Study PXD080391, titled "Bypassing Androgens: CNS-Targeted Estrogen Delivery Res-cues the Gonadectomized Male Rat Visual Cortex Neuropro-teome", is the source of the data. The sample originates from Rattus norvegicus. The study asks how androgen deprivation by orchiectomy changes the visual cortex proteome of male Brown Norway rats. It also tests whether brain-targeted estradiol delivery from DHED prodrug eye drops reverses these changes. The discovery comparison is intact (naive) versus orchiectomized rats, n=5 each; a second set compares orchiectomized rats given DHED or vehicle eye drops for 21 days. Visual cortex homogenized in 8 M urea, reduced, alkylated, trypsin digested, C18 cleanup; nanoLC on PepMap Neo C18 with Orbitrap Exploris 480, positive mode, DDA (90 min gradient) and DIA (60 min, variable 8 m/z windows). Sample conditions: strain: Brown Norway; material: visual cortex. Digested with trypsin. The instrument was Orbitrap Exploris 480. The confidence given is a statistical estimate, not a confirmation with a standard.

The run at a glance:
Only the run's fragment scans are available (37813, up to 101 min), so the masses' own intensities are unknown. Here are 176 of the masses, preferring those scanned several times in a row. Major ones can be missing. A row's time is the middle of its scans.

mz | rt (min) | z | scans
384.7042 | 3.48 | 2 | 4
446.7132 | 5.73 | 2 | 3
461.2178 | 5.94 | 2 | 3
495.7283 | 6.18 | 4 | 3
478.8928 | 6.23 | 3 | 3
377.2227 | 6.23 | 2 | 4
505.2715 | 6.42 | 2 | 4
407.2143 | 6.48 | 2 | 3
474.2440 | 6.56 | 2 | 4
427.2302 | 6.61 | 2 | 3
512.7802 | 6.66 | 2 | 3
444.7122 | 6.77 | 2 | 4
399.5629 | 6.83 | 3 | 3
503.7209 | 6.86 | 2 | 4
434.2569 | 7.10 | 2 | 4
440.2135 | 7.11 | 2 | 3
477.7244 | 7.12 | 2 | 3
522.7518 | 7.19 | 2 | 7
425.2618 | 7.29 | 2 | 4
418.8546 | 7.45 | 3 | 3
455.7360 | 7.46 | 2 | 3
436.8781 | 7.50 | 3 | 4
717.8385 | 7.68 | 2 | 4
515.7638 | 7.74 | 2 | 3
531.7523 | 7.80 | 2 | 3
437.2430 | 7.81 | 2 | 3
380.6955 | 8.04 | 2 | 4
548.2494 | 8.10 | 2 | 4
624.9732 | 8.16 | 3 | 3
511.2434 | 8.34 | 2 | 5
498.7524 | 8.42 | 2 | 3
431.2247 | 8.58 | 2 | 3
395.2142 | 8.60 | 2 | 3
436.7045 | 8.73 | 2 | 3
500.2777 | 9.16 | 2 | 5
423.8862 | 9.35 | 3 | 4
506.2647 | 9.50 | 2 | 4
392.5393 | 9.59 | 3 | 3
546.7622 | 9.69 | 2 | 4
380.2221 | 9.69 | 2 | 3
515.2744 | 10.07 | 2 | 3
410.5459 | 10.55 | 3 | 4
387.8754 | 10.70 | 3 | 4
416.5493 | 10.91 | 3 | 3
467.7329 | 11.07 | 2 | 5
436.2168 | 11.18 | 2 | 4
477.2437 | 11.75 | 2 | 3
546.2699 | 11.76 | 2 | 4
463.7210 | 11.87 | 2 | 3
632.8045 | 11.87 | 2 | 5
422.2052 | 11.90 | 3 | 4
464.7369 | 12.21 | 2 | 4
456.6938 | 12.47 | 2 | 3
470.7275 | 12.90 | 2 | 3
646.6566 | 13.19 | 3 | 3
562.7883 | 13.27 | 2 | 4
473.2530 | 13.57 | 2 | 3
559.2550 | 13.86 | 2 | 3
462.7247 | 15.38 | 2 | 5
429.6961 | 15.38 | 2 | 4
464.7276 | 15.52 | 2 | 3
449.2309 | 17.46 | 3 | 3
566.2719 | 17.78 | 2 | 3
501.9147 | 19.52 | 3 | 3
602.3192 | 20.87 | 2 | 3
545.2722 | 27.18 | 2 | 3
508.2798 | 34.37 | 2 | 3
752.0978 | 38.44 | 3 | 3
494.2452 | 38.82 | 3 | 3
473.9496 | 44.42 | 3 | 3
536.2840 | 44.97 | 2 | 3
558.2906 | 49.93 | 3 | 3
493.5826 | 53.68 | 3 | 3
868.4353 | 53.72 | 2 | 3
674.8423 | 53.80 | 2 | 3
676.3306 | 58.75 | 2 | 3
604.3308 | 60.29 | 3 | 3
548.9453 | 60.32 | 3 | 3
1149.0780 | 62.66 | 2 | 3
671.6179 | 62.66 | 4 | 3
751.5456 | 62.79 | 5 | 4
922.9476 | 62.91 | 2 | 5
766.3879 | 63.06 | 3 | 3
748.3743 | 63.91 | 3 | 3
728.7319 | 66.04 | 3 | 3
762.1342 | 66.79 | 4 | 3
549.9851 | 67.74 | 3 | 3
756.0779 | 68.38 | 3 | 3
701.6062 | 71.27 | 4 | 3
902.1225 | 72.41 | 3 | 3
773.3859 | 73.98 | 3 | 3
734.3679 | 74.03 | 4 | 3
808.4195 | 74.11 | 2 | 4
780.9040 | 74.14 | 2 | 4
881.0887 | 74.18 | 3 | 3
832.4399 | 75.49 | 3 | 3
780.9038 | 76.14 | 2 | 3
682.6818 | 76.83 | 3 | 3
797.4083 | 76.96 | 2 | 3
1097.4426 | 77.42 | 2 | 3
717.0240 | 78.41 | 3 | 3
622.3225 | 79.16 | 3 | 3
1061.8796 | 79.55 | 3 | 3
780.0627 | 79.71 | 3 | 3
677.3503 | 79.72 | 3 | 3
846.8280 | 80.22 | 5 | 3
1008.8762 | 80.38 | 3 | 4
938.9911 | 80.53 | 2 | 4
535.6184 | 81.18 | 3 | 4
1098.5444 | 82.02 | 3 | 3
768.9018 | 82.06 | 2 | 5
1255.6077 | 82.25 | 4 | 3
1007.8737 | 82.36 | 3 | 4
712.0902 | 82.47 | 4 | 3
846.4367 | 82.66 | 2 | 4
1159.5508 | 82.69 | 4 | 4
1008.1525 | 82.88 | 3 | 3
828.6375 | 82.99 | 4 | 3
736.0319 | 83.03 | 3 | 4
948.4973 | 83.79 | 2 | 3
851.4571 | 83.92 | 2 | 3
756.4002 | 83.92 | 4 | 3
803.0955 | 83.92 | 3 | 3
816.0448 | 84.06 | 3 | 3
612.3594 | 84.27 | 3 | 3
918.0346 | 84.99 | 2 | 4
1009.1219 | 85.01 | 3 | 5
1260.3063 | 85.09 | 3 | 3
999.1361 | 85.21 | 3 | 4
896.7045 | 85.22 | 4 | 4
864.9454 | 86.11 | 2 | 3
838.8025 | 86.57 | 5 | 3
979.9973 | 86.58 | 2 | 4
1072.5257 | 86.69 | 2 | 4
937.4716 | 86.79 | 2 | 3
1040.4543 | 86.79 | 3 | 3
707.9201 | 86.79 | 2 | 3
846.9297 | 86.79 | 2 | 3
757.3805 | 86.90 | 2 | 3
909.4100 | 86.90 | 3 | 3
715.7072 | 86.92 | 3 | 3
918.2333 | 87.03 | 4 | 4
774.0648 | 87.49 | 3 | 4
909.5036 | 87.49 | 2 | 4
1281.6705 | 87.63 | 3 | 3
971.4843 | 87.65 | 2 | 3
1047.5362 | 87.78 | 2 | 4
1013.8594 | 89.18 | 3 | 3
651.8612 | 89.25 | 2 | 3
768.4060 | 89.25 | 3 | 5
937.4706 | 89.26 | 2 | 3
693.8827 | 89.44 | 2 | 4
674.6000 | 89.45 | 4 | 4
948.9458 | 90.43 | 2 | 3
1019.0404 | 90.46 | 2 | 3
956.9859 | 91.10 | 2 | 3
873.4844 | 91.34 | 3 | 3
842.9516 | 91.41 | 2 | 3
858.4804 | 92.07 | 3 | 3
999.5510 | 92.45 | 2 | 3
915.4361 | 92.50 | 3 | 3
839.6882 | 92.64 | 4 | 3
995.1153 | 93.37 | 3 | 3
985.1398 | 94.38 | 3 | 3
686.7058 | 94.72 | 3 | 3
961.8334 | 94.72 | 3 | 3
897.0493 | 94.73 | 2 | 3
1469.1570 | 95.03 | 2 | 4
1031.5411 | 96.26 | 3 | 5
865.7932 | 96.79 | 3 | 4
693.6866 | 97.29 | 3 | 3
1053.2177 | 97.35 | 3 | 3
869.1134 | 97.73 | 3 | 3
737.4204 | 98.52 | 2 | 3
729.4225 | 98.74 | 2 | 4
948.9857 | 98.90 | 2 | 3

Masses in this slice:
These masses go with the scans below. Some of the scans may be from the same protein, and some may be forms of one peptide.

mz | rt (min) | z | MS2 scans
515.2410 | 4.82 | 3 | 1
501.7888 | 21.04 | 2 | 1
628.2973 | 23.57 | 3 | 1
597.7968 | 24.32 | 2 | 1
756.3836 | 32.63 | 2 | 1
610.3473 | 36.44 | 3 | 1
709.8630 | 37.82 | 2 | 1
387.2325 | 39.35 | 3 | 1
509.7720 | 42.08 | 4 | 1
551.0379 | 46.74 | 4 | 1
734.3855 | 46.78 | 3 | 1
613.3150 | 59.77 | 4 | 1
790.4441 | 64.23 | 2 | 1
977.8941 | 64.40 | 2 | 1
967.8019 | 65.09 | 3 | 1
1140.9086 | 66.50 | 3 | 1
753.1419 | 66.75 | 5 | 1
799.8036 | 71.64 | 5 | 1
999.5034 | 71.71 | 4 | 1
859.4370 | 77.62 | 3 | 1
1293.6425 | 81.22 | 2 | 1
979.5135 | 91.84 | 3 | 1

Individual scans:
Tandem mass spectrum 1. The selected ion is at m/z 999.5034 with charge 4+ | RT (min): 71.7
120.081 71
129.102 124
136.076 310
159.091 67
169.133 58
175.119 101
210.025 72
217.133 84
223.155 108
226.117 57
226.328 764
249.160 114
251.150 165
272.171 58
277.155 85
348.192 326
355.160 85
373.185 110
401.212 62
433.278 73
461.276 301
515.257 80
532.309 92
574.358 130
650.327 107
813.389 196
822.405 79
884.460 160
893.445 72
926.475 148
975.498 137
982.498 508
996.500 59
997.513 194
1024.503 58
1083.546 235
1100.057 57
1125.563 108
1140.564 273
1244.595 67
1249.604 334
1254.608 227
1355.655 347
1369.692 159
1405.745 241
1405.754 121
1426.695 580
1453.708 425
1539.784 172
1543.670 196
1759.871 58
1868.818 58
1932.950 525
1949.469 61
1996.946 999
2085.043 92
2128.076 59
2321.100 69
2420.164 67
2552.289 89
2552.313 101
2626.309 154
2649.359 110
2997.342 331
Peptide: IYSLSSNKPQRPVFSHENIQGGGEPFQALYNYTPR
Match confidence: good
Protein: Sorbin and SH3 domain-containing protein 2 (Sorbs2, O35413)
Matched peaks:
- y1, 175.119
- y2, 272.171
- y5, 650.327
- y6, 813.389
- y7, 926.475
- y8, 997.513
- y9, 1125.563
- y11, 1369.692
- y31 2+, 1759.871
- b2, 277.155
- b18, 2085.043
- b24, 2626.309
- y34-NH3 2+, 1932.950
- b26-H2O 2+, 1426.695
- a2, 249.160
- int. ALY, 348.192
- int. PFQ, 373.185
- imm. F, 120.081
- imm. Y, 136.076

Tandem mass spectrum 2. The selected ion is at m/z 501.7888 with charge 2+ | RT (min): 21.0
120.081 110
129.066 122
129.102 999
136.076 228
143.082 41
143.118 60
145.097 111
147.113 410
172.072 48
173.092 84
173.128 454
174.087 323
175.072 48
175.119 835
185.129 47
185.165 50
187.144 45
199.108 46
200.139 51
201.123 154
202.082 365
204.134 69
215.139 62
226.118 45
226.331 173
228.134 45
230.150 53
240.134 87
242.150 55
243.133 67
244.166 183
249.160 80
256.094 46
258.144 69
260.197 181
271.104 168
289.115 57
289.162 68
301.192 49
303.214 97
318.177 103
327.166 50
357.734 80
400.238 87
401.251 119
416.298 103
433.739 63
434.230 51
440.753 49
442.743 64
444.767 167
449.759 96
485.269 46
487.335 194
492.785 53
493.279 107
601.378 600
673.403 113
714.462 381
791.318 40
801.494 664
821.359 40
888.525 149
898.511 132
Peptide: NSSLNALKR
Match confidence: firm
Protein: Sorbin and SH3 domain-containing protein 2 (Sorbs2, O35413)
Matched peaks:
- y1, 175.119
- y2, 303.214
- y3, 416.298
- y4, 487.335
- y5, 601.378
- y5 2+, 301.192
- y6, 714.462
- y6 2+, 357.734
- y7, 801.494
- y7 2+, 401.251
- y8, 888.525
- y8 2+, 444.767
- b2, 202.082
- b3, 289.115
- b3-H2O, 271.104
- a2, 174.087
- p-H2O 2+, 492.785
- p-NH3 2+, 493.279
- int. SL-CO, 173.128
- int. SS, 175.072
- int. AL, 185.129
- int. LN-CO, 200.139
- int. SL, 201.123
- int. LN, 228.134

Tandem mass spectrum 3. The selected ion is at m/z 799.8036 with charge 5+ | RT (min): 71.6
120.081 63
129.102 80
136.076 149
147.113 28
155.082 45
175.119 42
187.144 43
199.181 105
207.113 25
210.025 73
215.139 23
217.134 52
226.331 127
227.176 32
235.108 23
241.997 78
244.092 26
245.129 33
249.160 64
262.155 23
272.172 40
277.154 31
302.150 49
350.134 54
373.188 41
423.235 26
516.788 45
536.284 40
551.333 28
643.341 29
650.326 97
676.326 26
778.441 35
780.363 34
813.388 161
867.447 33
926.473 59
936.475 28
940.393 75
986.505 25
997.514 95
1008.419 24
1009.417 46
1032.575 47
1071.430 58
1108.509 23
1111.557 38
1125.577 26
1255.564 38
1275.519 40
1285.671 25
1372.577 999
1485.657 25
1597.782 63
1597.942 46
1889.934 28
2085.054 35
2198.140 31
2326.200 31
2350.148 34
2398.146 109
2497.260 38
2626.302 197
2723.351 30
Same neutral mass as scan 1, at another charge and at about the same time. The peaks in common include that scan's b24, y1, y2, y5, y6, y7, y8 and y9.
Peptide: IYSLSSNKPQRPVFSHENIQGGGEPFQALYNYTPR
Match confidence: good
Protein: Sorbin and SH3 domain-containing protein 2 (Sorbs2, O35413)
Matched peaks:
- y1, 175.119
- y2, 272.172
- y4, 536.284
- y5, 650.326
- y6, 813.388
- y7, 926.473
- y8, 997.514
- y9, 1125.577
- b2, 277.154
- b18, 2085.054
- b19, 2198.140
- b20, 2326.200
- b23, 2497.260
- b24, 2626.302
- b25, 2723.351
- a2, 249.160
- int. GGE, 244.092
- int. PFQ, 373.188
- imm. F, 120.081
- imm. Y, 136.076
Looks chimeric with: IIPGFMC[+57.0215]QGGDFTR, charge 2, m/z 799.88; its peaks: b2 227.176, y3 423.235, y7 780.363, y8 940.393, y9 1071.430, y11 1275.519, y12 1372.577, y13 1485.657

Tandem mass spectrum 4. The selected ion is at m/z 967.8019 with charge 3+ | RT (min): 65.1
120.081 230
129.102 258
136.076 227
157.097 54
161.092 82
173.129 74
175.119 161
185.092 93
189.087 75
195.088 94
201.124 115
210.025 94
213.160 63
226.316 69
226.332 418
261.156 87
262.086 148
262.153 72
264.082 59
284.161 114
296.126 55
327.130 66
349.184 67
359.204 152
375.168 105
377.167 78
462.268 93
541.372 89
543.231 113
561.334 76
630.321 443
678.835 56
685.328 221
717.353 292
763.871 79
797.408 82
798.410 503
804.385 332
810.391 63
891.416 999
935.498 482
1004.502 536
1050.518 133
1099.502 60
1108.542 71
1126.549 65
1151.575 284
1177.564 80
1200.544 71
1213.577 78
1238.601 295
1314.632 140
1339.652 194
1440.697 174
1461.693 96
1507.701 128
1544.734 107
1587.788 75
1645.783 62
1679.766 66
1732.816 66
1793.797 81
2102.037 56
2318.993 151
Peptide: TSPGRADLPGSSSTFTTSFISSSPSSPSR
Match confidence: firm
Protein: Sorbin and SH3 domain-containing protein 2 (Sorbs2, O35413)
Matched peaks:
- y1, 175.119
- y2, 262.153
- y3, 359.204
- y6, 630.321
- y7, 717.353
- y8, 804.385
- y9, 891.416
- y10, 1004.502
- y11, 1151.575
- y12, 1238.601
- y13, 1339.652
- y14, 1440.697
- b2, 189.087
- b7, 685.328
- b8, 798.410
- b12, 1126.549
- b13, 1213.577
- b14, 1314.632
- b15, 1461.693
- b12-H2O, 1108.542
- b16-H2O, 1544.734
- b17-H2O, 1645.783
- b18-H2O, 1732.816
- a2, 161.092
- int. SP-CO, 157.097
- int. IS-CO, 173.129
- int. SP, 185.092
- int. IS, 201.124
- imm. F, 120.081

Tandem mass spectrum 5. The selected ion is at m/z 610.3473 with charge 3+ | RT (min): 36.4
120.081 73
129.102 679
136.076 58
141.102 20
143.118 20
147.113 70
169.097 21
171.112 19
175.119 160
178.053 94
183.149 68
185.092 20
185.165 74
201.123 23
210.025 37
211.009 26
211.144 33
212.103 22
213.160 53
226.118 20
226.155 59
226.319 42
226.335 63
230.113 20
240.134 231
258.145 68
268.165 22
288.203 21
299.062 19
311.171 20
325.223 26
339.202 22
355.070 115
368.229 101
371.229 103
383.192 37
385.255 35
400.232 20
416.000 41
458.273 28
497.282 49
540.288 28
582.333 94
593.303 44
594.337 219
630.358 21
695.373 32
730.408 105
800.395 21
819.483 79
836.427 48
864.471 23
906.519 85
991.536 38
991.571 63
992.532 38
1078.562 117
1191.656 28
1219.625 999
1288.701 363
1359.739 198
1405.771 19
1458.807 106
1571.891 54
Peptide: EKIVAPIGDSPKPPPQR
Match confidence: firm
Protein: 6-phosphogluconolactonase (Pgls, P85971)
Matched peaks:
- y1, 175.119
- y3, 400.232
- y4, 497.282
- y5, 594.337
- y7, 819.483
- y8, 906.519
- y10, 1078.562
- y11, 1191.656
- y12, 1288.701
- y13, 1359.739
- y14, 1458.807
- y15, 1571.891
- b2, 258.145
- b3, 371.229
- b2-H2O, 240.134
- int. VAP, 268.165
- int. APIG, 339.202
- int. PIGD, 383.192

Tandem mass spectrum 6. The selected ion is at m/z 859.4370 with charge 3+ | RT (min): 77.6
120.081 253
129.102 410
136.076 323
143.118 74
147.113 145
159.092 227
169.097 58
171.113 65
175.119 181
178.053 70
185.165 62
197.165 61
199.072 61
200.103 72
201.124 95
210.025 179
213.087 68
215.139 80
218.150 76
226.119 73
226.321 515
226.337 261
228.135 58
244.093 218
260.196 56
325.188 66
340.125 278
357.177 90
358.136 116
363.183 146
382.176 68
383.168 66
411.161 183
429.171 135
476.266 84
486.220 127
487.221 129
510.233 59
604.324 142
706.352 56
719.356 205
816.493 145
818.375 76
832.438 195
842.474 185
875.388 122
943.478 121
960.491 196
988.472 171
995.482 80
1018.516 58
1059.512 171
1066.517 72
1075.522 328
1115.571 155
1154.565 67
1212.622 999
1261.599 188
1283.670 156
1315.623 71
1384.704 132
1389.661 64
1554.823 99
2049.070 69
Peptide: ENNAVYAFLGLTAPPGSKEAEAQAK
Match confidence: firm
Protein: SH3 domain-binding glutamic acid-rich-like protein 1 (Sh3bgrl, A0A8I6GHH3)
Matched peaks:
- y1, 147.113
- y2, 218.150
- y10, 1018.516
- y11, 1115.571
- y12, 1212.622
- y13, 1283.670
- y14, 1384.704
- y16, 1554.823
- y20, 2049.070
- b2, 244.093
- b3, 358.136
- b4, 429.171
- y1-H2O, 129.102
- y2-NH3, 201.124
- y9-H2O, 943.478
- b3-H2O, 340.125
- b4-H2O, 411.161
- b5-H2O, 510.233
- int. YAF, 382.176
- imm. F, 120.081
- imm. Y, 136.076

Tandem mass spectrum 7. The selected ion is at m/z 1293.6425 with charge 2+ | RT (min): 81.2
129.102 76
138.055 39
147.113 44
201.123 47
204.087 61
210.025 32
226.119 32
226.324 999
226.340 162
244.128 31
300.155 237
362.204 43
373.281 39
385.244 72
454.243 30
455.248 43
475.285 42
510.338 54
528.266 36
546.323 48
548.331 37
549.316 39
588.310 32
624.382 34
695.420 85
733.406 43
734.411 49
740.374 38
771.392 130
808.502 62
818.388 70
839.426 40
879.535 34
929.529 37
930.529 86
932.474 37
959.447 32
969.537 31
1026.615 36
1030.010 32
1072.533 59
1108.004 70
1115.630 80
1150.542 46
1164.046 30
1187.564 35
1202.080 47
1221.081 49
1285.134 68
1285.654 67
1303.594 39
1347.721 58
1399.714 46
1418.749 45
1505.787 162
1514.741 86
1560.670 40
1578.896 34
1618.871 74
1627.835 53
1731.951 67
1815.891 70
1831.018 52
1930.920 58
Peptide: LADIDKDGMLDDEEFALANHLIK
Match confidence: firm
Protein: EH domain-containing protein 3 (Ehd3, Q8R491)
Matched peaks:
- y1, 147.113
- y3, 373.281
- y4, 510.338
- y5, 624.382
- y6, 695.420
- y7, 808.502
- y8, 879.535
- y9, 1026.615
- y12, 1399.714
- y13, 1514.741
- y14, 1627.835
- y16, 1815.891
- y17, 1930.920
- y18 2+, 1030.010
- b3, 300.155
- b5, 528.266
- b7, 771.392
- b9, 959.447
- b10, 1072.533
- b11, 1187.564
- b14, 1560.670
- b21 2+, 1164.046
- y1-H2O, 129.102
- p-NH3 2+, 1285.134

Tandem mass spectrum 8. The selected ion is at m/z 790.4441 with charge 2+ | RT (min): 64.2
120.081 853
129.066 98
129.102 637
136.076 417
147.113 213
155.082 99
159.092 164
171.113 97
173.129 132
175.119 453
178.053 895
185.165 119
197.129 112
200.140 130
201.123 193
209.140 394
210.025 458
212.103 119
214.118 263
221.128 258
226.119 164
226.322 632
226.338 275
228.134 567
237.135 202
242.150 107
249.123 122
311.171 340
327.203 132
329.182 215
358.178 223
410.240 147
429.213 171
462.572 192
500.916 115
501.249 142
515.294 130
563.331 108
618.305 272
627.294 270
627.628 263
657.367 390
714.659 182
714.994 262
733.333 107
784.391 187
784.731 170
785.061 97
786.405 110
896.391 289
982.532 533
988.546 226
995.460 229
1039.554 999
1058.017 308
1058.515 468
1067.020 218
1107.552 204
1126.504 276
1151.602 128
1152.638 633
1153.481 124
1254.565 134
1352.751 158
Peptide: VQTVLGPVEPSQLGR
Match confidence: firm
Protein: N-acetyltaurine hydrolase (Pter, Q63530)
Matched peaks:
- y1, 175.119
- y6, 657.367
- y7, 786.405
- y9, 982.532
- y10, 1039.554
- y11, 1152.638
- y13, 1352.751
- b2, 228.134
- b3, 329.182
- b3-H2O, 311.171
- b4-H2O, 410.240
- a2, 200.140

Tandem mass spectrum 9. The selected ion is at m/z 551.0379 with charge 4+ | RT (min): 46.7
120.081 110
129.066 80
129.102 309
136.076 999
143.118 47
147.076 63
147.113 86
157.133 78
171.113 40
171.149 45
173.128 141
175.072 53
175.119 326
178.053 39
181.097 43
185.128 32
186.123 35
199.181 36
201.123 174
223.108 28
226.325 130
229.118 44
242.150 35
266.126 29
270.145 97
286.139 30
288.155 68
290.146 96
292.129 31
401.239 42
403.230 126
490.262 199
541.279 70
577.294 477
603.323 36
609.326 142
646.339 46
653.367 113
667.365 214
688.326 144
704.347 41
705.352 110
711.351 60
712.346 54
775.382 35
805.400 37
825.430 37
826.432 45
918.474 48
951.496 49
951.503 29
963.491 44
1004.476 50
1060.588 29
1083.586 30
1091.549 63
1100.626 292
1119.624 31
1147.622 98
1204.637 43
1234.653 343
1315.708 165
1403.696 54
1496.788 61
Peptide: SSILQHERPVSVYQSSIDR
Match confidence: firm
Protein: Sorbin and SH3 domain-containing protein 2 (Sorbs2, O35413)
Matched peaks:
- y1, 175.119
- y2, 290.146
- y3, 403.230
- y4, 490.262
- y5, 577.294
- y6, 705.352
- b2, 175.072
- b3, 288.155
- b4, 401.239
- b8, 951.503
- b10, 1147.622
- b11, 1234.653
- b12 2+, 667.365
- b13, 1496.788
- y6-NH3, 688.326
- b3-H2O, 270.145
- b12-H2O, 1315.708
- a2, 147.076
- a10, 1119.624
- int. SI-CO, 173.128
- int. SI, 201.123
- int. ID, 229.118
- int. LQ, 242.150
- int. QH, 266.126
- int. YQ, 292.129
- imm. Y, 136.076

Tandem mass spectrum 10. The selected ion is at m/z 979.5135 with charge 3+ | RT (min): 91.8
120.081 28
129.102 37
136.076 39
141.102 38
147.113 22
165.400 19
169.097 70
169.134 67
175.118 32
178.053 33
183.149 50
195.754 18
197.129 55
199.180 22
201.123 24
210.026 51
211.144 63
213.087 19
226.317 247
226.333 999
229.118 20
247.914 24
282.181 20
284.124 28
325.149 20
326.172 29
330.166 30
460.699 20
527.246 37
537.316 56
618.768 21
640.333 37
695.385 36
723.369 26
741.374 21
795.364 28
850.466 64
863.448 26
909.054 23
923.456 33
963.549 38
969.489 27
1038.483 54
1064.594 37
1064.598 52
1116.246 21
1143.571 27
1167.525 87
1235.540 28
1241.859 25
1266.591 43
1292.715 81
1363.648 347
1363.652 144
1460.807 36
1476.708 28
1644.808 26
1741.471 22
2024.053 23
Peptide: LPIPDSQVLTIDPALPVEDAAEDYARK
Match confidence: firm
Protein: 6-phosphogluconolactonase (Pgls, P85971)
Matched peaks:
- y1, 147.113
- y4, 537.316
- y8, 923.456
- y9, 1038.483
- y10, 1167.525
- y11, 1266.591
- y12, 1363.648
- y15, 1644.808
- b2, 211.144
- b8, 850.466
- b9, 963.549
- b10, 1064.598
- b12, 1292.715
- b14, 1460.807
- y1-H2O, 129.102
- a2, 183.149
- int. PAL, 282.181
- int. DPA, 284.124
- int. IPD, 326.172
- int. TID, 330.166
- int. PDSQV, 527.246
- int. PDSQVL, 640.333
- imm. Y, 136.076

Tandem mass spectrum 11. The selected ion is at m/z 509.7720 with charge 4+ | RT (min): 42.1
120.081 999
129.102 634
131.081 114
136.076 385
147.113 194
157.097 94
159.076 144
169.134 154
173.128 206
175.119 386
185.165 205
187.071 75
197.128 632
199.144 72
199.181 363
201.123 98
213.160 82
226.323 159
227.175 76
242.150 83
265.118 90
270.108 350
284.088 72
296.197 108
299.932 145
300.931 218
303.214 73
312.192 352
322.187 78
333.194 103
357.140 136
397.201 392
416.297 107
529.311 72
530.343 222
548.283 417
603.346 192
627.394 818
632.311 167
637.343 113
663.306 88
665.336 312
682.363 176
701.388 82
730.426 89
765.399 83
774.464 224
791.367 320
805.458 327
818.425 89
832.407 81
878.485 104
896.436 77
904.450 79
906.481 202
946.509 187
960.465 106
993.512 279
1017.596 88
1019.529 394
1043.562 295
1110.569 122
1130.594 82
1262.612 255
Peptide: IEREHQISPGDFPNLKR
Match confidence: firm
Protein: EH domain-containing protein 3 (Ehd3, Q8R491)
Matched peaks:
- y1, 175.119
- y2, 303.214
- y3, 416.297
- y4, 530.343
- y5, 627.394
- y6, 774.464
- y8, 946.509
- y9, 1043.562
- y10, 1130.594
- b5, 665.336
- b6 2+, 397.201
- b7, 906.481
- b8, 993.512
- b11, 1262.612
- a5, 637.343
- a7, 878.485
- int. PGD, 270.108
- int. SPGD, 357.140
- imm. F, 120.081

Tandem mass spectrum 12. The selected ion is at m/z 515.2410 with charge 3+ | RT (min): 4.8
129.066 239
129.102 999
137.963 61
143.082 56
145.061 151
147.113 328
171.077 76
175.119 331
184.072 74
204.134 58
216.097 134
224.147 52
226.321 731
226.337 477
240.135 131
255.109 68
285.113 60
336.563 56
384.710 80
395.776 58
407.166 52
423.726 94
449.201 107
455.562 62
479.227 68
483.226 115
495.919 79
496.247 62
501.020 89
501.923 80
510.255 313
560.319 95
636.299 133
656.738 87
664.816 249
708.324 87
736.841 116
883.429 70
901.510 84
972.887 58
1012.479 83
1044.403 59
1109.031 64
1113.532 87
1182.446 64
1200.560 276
Peptide: AGSGASTEDHAGNNKK
Match confidence: firm
Protein: PNMA family member 8B (Pnma8b, D3ZQN3)
Matched peaks:
- y1, 147.113
- y5, 560.319
- y7 2+, 384.710
- y8, 883.429
- y9, 1012.479
- y10, 1113.532
- y11, 1200.560
- y12 2+, 636.299
- y13 2+, 664.816
- y14 2+, 708.324
- y15 2+, 736.841
- b2, 129.066
- b3, 216.097
- y1-H2O, 129.102
- b4-H2O, 255.109

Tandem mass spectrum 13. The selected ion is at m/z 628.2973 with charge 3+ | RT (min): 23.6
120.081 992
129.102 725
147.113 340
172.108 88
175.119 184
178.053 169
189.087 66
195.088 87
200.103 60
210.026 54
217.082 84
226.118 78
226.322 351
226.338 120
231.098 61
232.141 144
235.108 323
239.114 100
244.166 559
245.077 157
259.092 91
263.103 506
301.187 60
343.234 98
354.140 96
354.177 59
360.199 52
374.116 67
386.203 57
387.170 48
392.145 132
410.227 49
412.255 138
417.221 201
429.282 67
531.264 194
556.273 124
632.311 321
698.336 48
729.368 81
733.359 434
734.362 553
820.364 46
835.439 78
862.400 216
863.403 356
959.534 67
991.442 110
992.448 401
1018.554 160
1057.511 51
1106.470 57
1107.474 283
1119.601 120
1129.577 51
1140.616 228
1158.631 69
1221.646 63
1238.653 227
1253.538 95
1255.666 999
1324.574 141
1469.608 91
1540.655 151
Peptide: SEHGTLTSSESHSEAVPK
Match confidence: good
Protein: Disks large-associated protein 4 (Dlgap4, P97839)
Matched peaks:
- y1, 147.113
- y2, 244.166
- y3, 343.234
- y16 3+, 556.273
- b2, 217.082
- b3, 354.140
- b12, 1253.538
- b14, 1469.608
- b15, 1540.655
- b16 2+, 820.364
- y1-H2O, 129.102
- a2, 189.087
Looks chimeric with: FDEETTNGQGR, charge 2, m/z 627.27; its peaks: y1 175.119, y2 232.141, b2 263.103, y3 360.199, b3 392.145, y4 417.221, y5 531.264, y6 632.311, y7 733.359, y8 862.400, y9 991.442, y10 1106.470

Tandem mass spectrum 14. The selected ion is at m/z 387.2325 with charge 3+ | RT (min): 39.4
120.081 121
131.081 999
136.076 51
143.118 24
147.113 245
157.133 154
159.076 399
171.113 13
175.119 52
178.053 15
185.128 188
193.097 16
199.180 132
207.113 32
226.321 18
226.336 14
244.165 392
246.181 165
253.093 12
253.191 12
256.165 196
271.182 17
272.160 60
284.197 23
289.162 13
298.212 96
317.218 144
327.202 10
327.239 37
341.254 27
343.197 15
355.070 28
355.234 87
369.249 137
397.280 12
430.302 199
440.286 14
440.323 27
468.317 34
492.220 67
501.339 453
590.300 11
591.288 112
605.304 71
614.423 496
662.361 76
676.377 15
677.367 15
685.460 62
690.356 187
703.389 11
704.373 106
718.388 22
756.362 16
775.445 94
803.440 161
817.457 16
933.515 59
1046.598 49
Peptide: IASTIPPHVPK
Match confidence: good
Protein: TGF-beta receptor type-2 (Tgfbr2, P38438)
Matched peaks:
- y1, 147.113
- y2, 244.165
- y10, 1046.598
- b2, 185.128
- b3, 272.160
- b8, 817.457
- a2, 157.133
Looks chimeric with: SALALAVK, charge 2, m/z 386.75; its peaks: b2 159.076, y2 246.181, y3 317.218, b4 343.197, y4 430.302, y5 501.339, y6 614.423, y7 685.460

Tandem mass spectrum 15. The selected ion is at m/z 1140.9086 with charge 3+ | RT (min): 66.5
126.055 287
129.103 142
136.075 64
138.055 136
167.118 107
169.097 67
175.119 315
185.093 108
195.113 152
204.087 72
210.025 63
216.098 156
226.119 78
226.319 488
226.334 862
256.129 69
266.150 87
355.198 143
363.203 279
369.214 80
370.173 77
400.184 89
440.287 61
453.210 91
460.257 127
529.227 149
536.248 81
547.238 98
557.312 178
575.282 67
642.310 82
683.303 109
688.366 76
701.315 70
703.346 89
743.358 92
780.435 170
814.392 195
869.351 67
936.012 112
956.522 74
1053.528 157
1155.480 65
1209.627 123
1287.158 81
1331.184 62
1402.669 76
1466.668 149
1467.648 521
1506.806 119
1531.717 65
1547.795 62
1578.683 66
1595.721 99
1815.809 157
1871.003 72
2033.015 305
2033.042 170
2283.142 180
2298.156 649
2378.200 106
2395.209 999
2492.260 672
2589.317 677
Peptide: NTTTELTAPPPPPAPPATC[+57.0215]PSLGVGTDTNYVKR
Match confidence: good
Protein: Disks large-associated protein 4 (Dlgap4, P97839)
Matched peaks:
- y1, 175.119
- y6, 780.435
- y9, 1053.528
- y11, 1209.627
- y14, 1506.806
- y19, 2033.015
- y22, 2298.156
- y23, 2395.209
- y24, 2492.260
- y25, 2589.317
- b2, 216.098
- b5, 547.238
- y23-NH3, 2378.200
- b4-H2O, 400.184
- b5-H2O, 529.227
- b6-H2O, 642.310
- b7-H2O, 743.358
- b8-H2O, 814.392
- int. PP-CO, 167.118
- int. AP, 169.097
- int. PS, 185.093
- int. PP, 195.113
- int. APP, 266.150
- int. PSLG, 355.198
- int. APPP, 363.203
- int. PPPPA, 460.257
- int. PPPPPA, 557.312
- imm. Y, 136.075

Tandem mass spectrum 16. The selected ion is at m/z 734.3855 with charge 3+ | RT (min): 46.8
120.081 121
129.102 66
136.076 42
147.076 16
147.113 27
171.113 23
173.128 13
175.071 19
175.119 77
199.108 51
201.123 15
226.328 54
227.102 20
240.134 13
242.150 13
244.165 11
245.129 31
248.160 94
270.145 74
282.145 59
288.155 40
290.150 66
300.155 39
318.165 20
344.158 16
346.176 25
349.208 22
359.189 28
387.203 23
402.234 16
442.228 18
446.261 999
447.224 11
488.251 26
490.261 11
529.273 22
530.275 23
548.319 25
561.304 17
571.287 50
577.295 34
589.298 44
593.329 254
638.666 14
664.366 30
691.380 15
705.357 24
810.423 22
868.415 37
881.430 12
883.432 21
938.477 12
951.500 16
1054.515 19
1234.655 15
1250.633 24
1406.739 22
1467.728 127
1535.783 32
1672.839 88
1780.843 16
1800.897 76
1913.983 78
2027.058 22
The same neutral mass as scan 9, in a different charge state and at about the same time. Recurring here: scan 9's b2, b3, b8, b11, y1, y4, y5 and y6.
Peptide: SSILQHERPVSVYQSSIDR
Match confidence: good
Protein: Sorbin and SH3 domain-containing protein 2 (Sorbs2, O35413)
Matched peaks:
- y1, 175.119
- y4, 490.261
- y5, 577.295
- y6, 705.357
- y7, 868.415
- y9, 1054.515
- y11, 1250.633
- y12, 1406.739
- y13, 1535.783
- y14, 1672.839
- y15, 1800.897
- y16, 1913.983
- y16 3+, 638.666
- b2, 175.071
- b3, 288.155
- b8, 951.500
- b11, 1234.655
- b3-H2O, 270.145
- a2, 147.076
- imm. Y, 136.076

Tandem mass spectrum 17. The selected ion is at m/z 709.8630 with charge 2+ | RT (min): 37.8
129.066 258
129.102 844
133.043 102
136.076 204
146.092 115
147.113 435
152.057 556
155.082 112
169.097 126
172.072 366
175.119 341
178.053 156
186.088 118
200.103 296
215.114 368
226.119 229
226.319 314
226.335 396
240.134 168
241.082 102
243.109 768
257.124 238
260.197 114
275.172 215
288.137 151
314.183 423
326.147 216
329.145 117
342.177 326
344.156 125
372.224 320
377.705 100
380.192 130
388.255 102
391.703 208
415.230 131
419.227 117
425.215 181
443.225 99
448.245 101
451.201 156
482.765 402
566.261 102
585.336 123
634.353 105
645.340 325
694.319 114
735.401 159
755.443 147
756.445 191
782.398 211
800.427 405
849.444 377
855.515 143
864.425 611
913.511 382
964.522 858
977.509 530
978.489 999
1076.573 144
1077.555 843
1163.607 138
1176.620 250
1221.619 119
Peptide: GGGAVVENTTTGLSR
Match confidence: firm
Protein: N-acetyltaurine hydrolase (Pter, Q63530)
Matched peaks:
- y1, 175.119
- y6, 634.353
- y7, 735.401
- y8, 849.444
- y9, 978.489
- y10, 1077.555
- y11, 1176.620
- b3, 172.072
- b4, 243.109
- b5, 342.177
- y4-NH3, 415.230
- a4, 215.114
- a5, 314.183
- int. GGA, 186.088

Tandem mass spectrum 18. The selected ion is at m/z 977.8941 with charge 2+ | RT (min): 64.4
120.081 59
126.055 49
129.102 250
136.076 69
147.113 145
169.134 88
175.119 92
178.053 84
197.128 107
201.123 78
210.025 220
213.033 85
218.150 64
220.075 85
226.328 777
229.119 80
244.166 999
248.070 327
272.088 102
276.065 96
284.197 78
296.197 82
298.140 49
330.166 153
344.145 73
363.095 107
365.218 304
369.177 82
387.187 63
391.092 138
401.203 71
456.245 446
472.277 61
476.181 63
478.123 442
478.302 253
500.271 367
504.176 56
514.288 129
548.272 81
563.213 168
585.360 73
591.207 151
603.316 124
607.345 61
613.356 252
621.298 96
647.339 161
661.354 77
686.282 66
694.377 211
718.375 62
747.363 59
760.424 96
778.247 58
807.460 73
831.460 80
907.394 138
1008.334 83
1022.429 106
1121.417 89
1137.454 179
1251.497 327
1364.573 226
Peptide: SC[+57.0215]DDLLNDDC[+57.0215]GSFPDPK
Match confidence: firm
Protein: Sorbin and SH3 domain-containing protein 2 (Sorbs2, O35413)
Matched peaks:
- y1, 147.113
- y2, 244.166
- y4, 456.245
- y5, 603.316
- y7, 747.363
- y8, 907.394
- y9, 1022.429
- y10, 1137.454
- y11, 1251.497
- y12, 1364.573
- b2, 248.070
- b3, 363.095
- b4, 478.123
- b5, 591.207
- y1-H2O, 129.102
- b6-H2O, 686.282
- a2, 220.075
- a5, 563.213
- int. DDL, 344.145
- int. C[+57.0215]DD, 391.092
- int. C[+57.0215]DDL, 504.176
- imm. F, 120.081

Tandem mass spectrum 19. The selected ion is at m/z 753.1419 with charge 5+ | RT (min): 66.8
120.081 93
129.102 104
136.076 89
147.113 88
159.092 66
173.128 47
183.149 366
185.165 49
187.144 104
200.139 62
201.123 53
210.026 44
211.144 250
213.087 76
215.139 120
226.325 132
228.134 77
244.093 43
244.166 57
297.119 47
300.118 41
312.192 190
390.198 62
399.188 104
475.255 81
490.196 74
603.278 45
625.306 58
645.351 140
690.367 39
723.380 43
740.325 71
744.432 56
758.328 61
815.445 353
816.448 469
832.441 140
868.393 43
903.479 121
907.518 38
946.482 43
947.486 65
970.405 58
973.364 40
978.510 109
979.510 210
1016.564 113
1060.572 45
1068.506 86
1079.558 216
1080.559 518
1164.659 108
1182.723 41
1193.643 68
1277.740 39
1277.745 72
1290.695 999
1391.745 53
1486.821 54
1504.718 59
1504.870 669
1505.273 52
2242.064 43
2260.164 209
Peptide: MPHSASFPDVDTTSSYHAQDYGSVLSLQDHESPR
Match confidence: tentative
Protein: Sorbin and SH3 domain-containing protein 2 (Sorbs2, O35413), if the peptide is right
Matched peaks:
- y5, 625.306
- y6, 740.325
- y7, 868.393
- y9, 1068.506
- b7, 758.328
- b9, 970.405
- imm. F, 120.081
- imm. Y, 136.076

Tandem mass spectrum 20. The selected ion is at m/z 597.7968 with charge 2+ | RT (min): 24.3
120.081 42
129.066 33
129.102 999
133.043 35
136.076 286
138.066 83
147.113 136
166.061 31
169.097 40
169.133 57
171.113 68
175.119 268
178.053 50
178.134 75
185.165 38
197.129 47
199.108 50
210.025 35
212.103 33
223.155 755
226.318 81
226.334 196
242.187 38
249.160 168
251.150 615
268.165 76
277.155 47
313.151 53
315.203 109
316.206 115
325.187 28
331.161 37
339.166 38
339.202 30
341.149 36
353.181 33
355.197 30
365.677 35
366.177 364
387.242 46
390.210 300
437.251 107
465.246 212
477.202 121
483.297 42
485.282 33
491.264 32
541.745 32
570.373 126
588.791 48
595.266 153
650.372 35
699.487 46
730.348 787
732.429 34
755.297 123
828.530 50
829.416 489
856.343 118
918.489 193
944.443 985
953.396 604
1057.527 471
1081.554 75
Peptide: HLDVPQDSQR
Match confidence: firm
Protein: Sorbin and SH3 domain-containing protein 2 (Sorbs2, O35413)
Matched peaks:
- y1, 175.119
- y3, 390.210
- y6, 730.348
- y6 2+, 365.677
- y7, 829.416
- y8, 944.443
- y9, 1057.527
- b2, 251.150
- b3, 366.177
- b4, 465.246
- a2, 223.155
- a4, 437.251
- p-H2O 2+, 588.791
- int. VP-CO, 169.133
- int. VP, 197.129
- int. VPQ, 325.187

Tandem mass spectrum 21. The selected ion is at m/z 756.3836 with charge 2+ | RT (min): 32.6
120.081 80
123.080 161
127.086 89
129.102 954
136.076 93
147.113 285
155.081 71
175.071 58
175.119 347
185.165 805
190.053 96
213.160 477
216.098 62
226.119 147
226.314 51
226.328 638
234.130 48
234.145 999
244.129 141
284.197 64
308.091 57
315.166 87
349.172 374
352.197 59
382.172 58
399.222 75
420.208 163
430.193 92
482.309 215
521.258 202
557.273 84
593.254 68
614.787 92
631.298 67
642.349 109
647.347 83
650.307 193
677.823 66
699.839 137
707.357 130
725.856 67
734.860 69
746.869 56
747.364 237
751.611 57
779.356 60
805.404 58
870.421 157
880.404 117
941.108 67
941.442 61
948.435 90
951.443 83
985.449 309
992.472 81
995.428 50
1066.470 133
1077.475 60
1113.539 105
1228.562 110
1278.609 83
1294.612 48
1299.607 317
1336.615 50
Peptide: not identified

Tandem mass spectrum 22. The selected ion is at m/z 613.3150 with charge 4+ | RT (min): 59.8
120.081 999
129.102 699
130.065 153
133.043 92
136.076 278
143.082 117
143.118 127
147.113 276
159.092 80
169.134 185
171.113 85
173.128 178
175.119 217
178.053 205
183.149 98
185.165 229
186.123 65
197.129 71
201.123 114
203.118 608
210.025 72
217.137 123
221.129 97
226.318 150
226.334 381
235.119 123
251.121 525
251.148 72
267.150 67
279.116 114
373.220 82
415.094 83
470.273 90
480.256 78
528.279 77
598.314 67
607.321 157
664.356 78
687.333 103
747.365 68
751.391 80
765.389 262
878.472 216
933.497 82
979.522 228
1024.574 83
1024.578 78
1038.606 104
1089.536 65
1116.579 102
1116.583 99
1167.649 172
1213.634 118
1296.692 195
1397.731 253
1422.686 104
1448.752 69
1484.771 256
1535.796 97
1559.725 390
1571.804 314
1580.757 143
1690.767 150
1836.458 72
Peptide: GLLHGWSQSSTEEVPRDVVPTR
Match confidence: firm
Protein: Sorbin and SH3 domain-containing protein 2 (Sorbs2, O35413)
Matched peaks:
- y1, 175.119
- y3, 373.220
- y8 2+, 470.273
- y9, 1038.606
- y10, 1167.649
- y11, 1296.692
- y12, 1397.731
- y13, 1484.771
- y14, 1571.804
- b2, 171.113
- b6, 664.356
- b7, 751.391
- a2, 143.118
- imm. W, 159.092

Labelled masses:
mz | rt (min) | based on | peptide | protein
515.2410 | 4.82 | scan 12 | AGSGASTEDHAGNNKK | Pnma8b
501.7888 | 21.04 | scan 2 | NSSLNALKR | Sorbs2
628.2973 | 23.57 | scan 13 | SEHGTLTSSESHSEAVPK | Dlgap4
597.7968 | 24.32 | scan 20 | HLDVPQDSQR | Sorbs2
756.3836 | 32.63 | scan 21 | unassigned | -
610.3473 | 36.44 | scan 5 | EKIVAPIGDSPKPPPQR | Pgls
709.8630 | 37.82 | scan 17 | GGGAVVENTTTGLSR | Pter
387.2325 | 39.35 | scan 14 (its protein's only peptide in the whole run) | IASTIPPHVPK | Tgfbr2 (rests on one peptide)
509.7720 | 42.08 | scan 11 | IEREHQISPGDFPNLKR | Ehd3
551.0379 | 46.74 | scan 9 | SSILQHERPVSVYQSSIDR | Sorbs2
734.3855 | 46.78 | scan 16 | SSILQHERPVSVYQSSIDR | Sorbs2
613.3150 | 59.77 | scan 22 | GLLHGWSQSSTEEVPRDVVPTR | Sorbs2
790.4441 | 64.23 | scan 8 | VQTVLGPVEPSQLGR | Pter
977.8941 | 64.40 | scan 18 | SC[+57.0215]DDLLNDDC[+57.0215]GSFPDPK | Sorbs2
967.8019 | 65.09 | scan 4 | TSPGRADLPGSSSTFTTSFISSSPSSPSR | Sorbs2
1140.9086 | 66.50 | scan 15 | NTTTELTAPPPPPAPPATC[+57.0215]PSLGVGTDTNYVKR | Dlgap4
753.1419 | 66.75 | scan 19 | MPHSASFPDVDTTSSYHAQDYGSVLSLQDHESPR (uncertain) | Sorbs2, if the peptide is right
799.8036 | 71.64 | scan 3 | IYSLSSNKPQRPVFSHENIQGGGEPFQALYNYTPR | Sorbs2
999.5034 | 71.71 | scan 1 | IYSLSSNKPQRPVFSHENIQGGGEPFQALYNYTPR | Sorbs2
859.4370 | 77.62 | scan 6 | ENNAVYAFLGLTAPPGSKEAEAQAK | Sh3bgrl
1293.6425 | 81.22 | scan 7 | LADIDKDGMLDDEEFALANHLIK | Ehd3
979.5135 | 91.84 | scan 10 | LPIPDSQVLTIDPALPVEDAAEDYARK | Pgls

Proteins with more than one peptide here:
- Scans 1, 2, 3, 4, 9, 16, 18, 20 and 22: 7 peptides of Sorbin and SH3 domain-containing protein 2 (Sorbs2, O35413). These scans cover residues 315-333, 372-400, 436-445, 478-494, 583-604, 866-874 and 1117-1151 of its 1196 residues. Scan 19 may belong here too.
- Scans 5 and 10: 2 peptides of 6-phosphogluconolactonase (Pgls, P85971). These scans cover residues 103-129 and 169-185 of its 257 residues.
- Scans 7 and 11: 2 peptides of EH domain-containing protein 3 (Ehd3, Q8R491). These scans cover residues 342-358 and 487-509 of its 535 residues.
- Scans 8 and 17: 2 peptides of N-acetyltaurine hydrolase (Pter, Q63530). These scans cover residues 8-22 and 91-105 of its 349 residues.
- Scans 13 and 15: 2 peptides of Disks large-associated protein 4 (Dlgap4, P97839). These scans cover residues 258-290 and 644-661 of its 992 residues.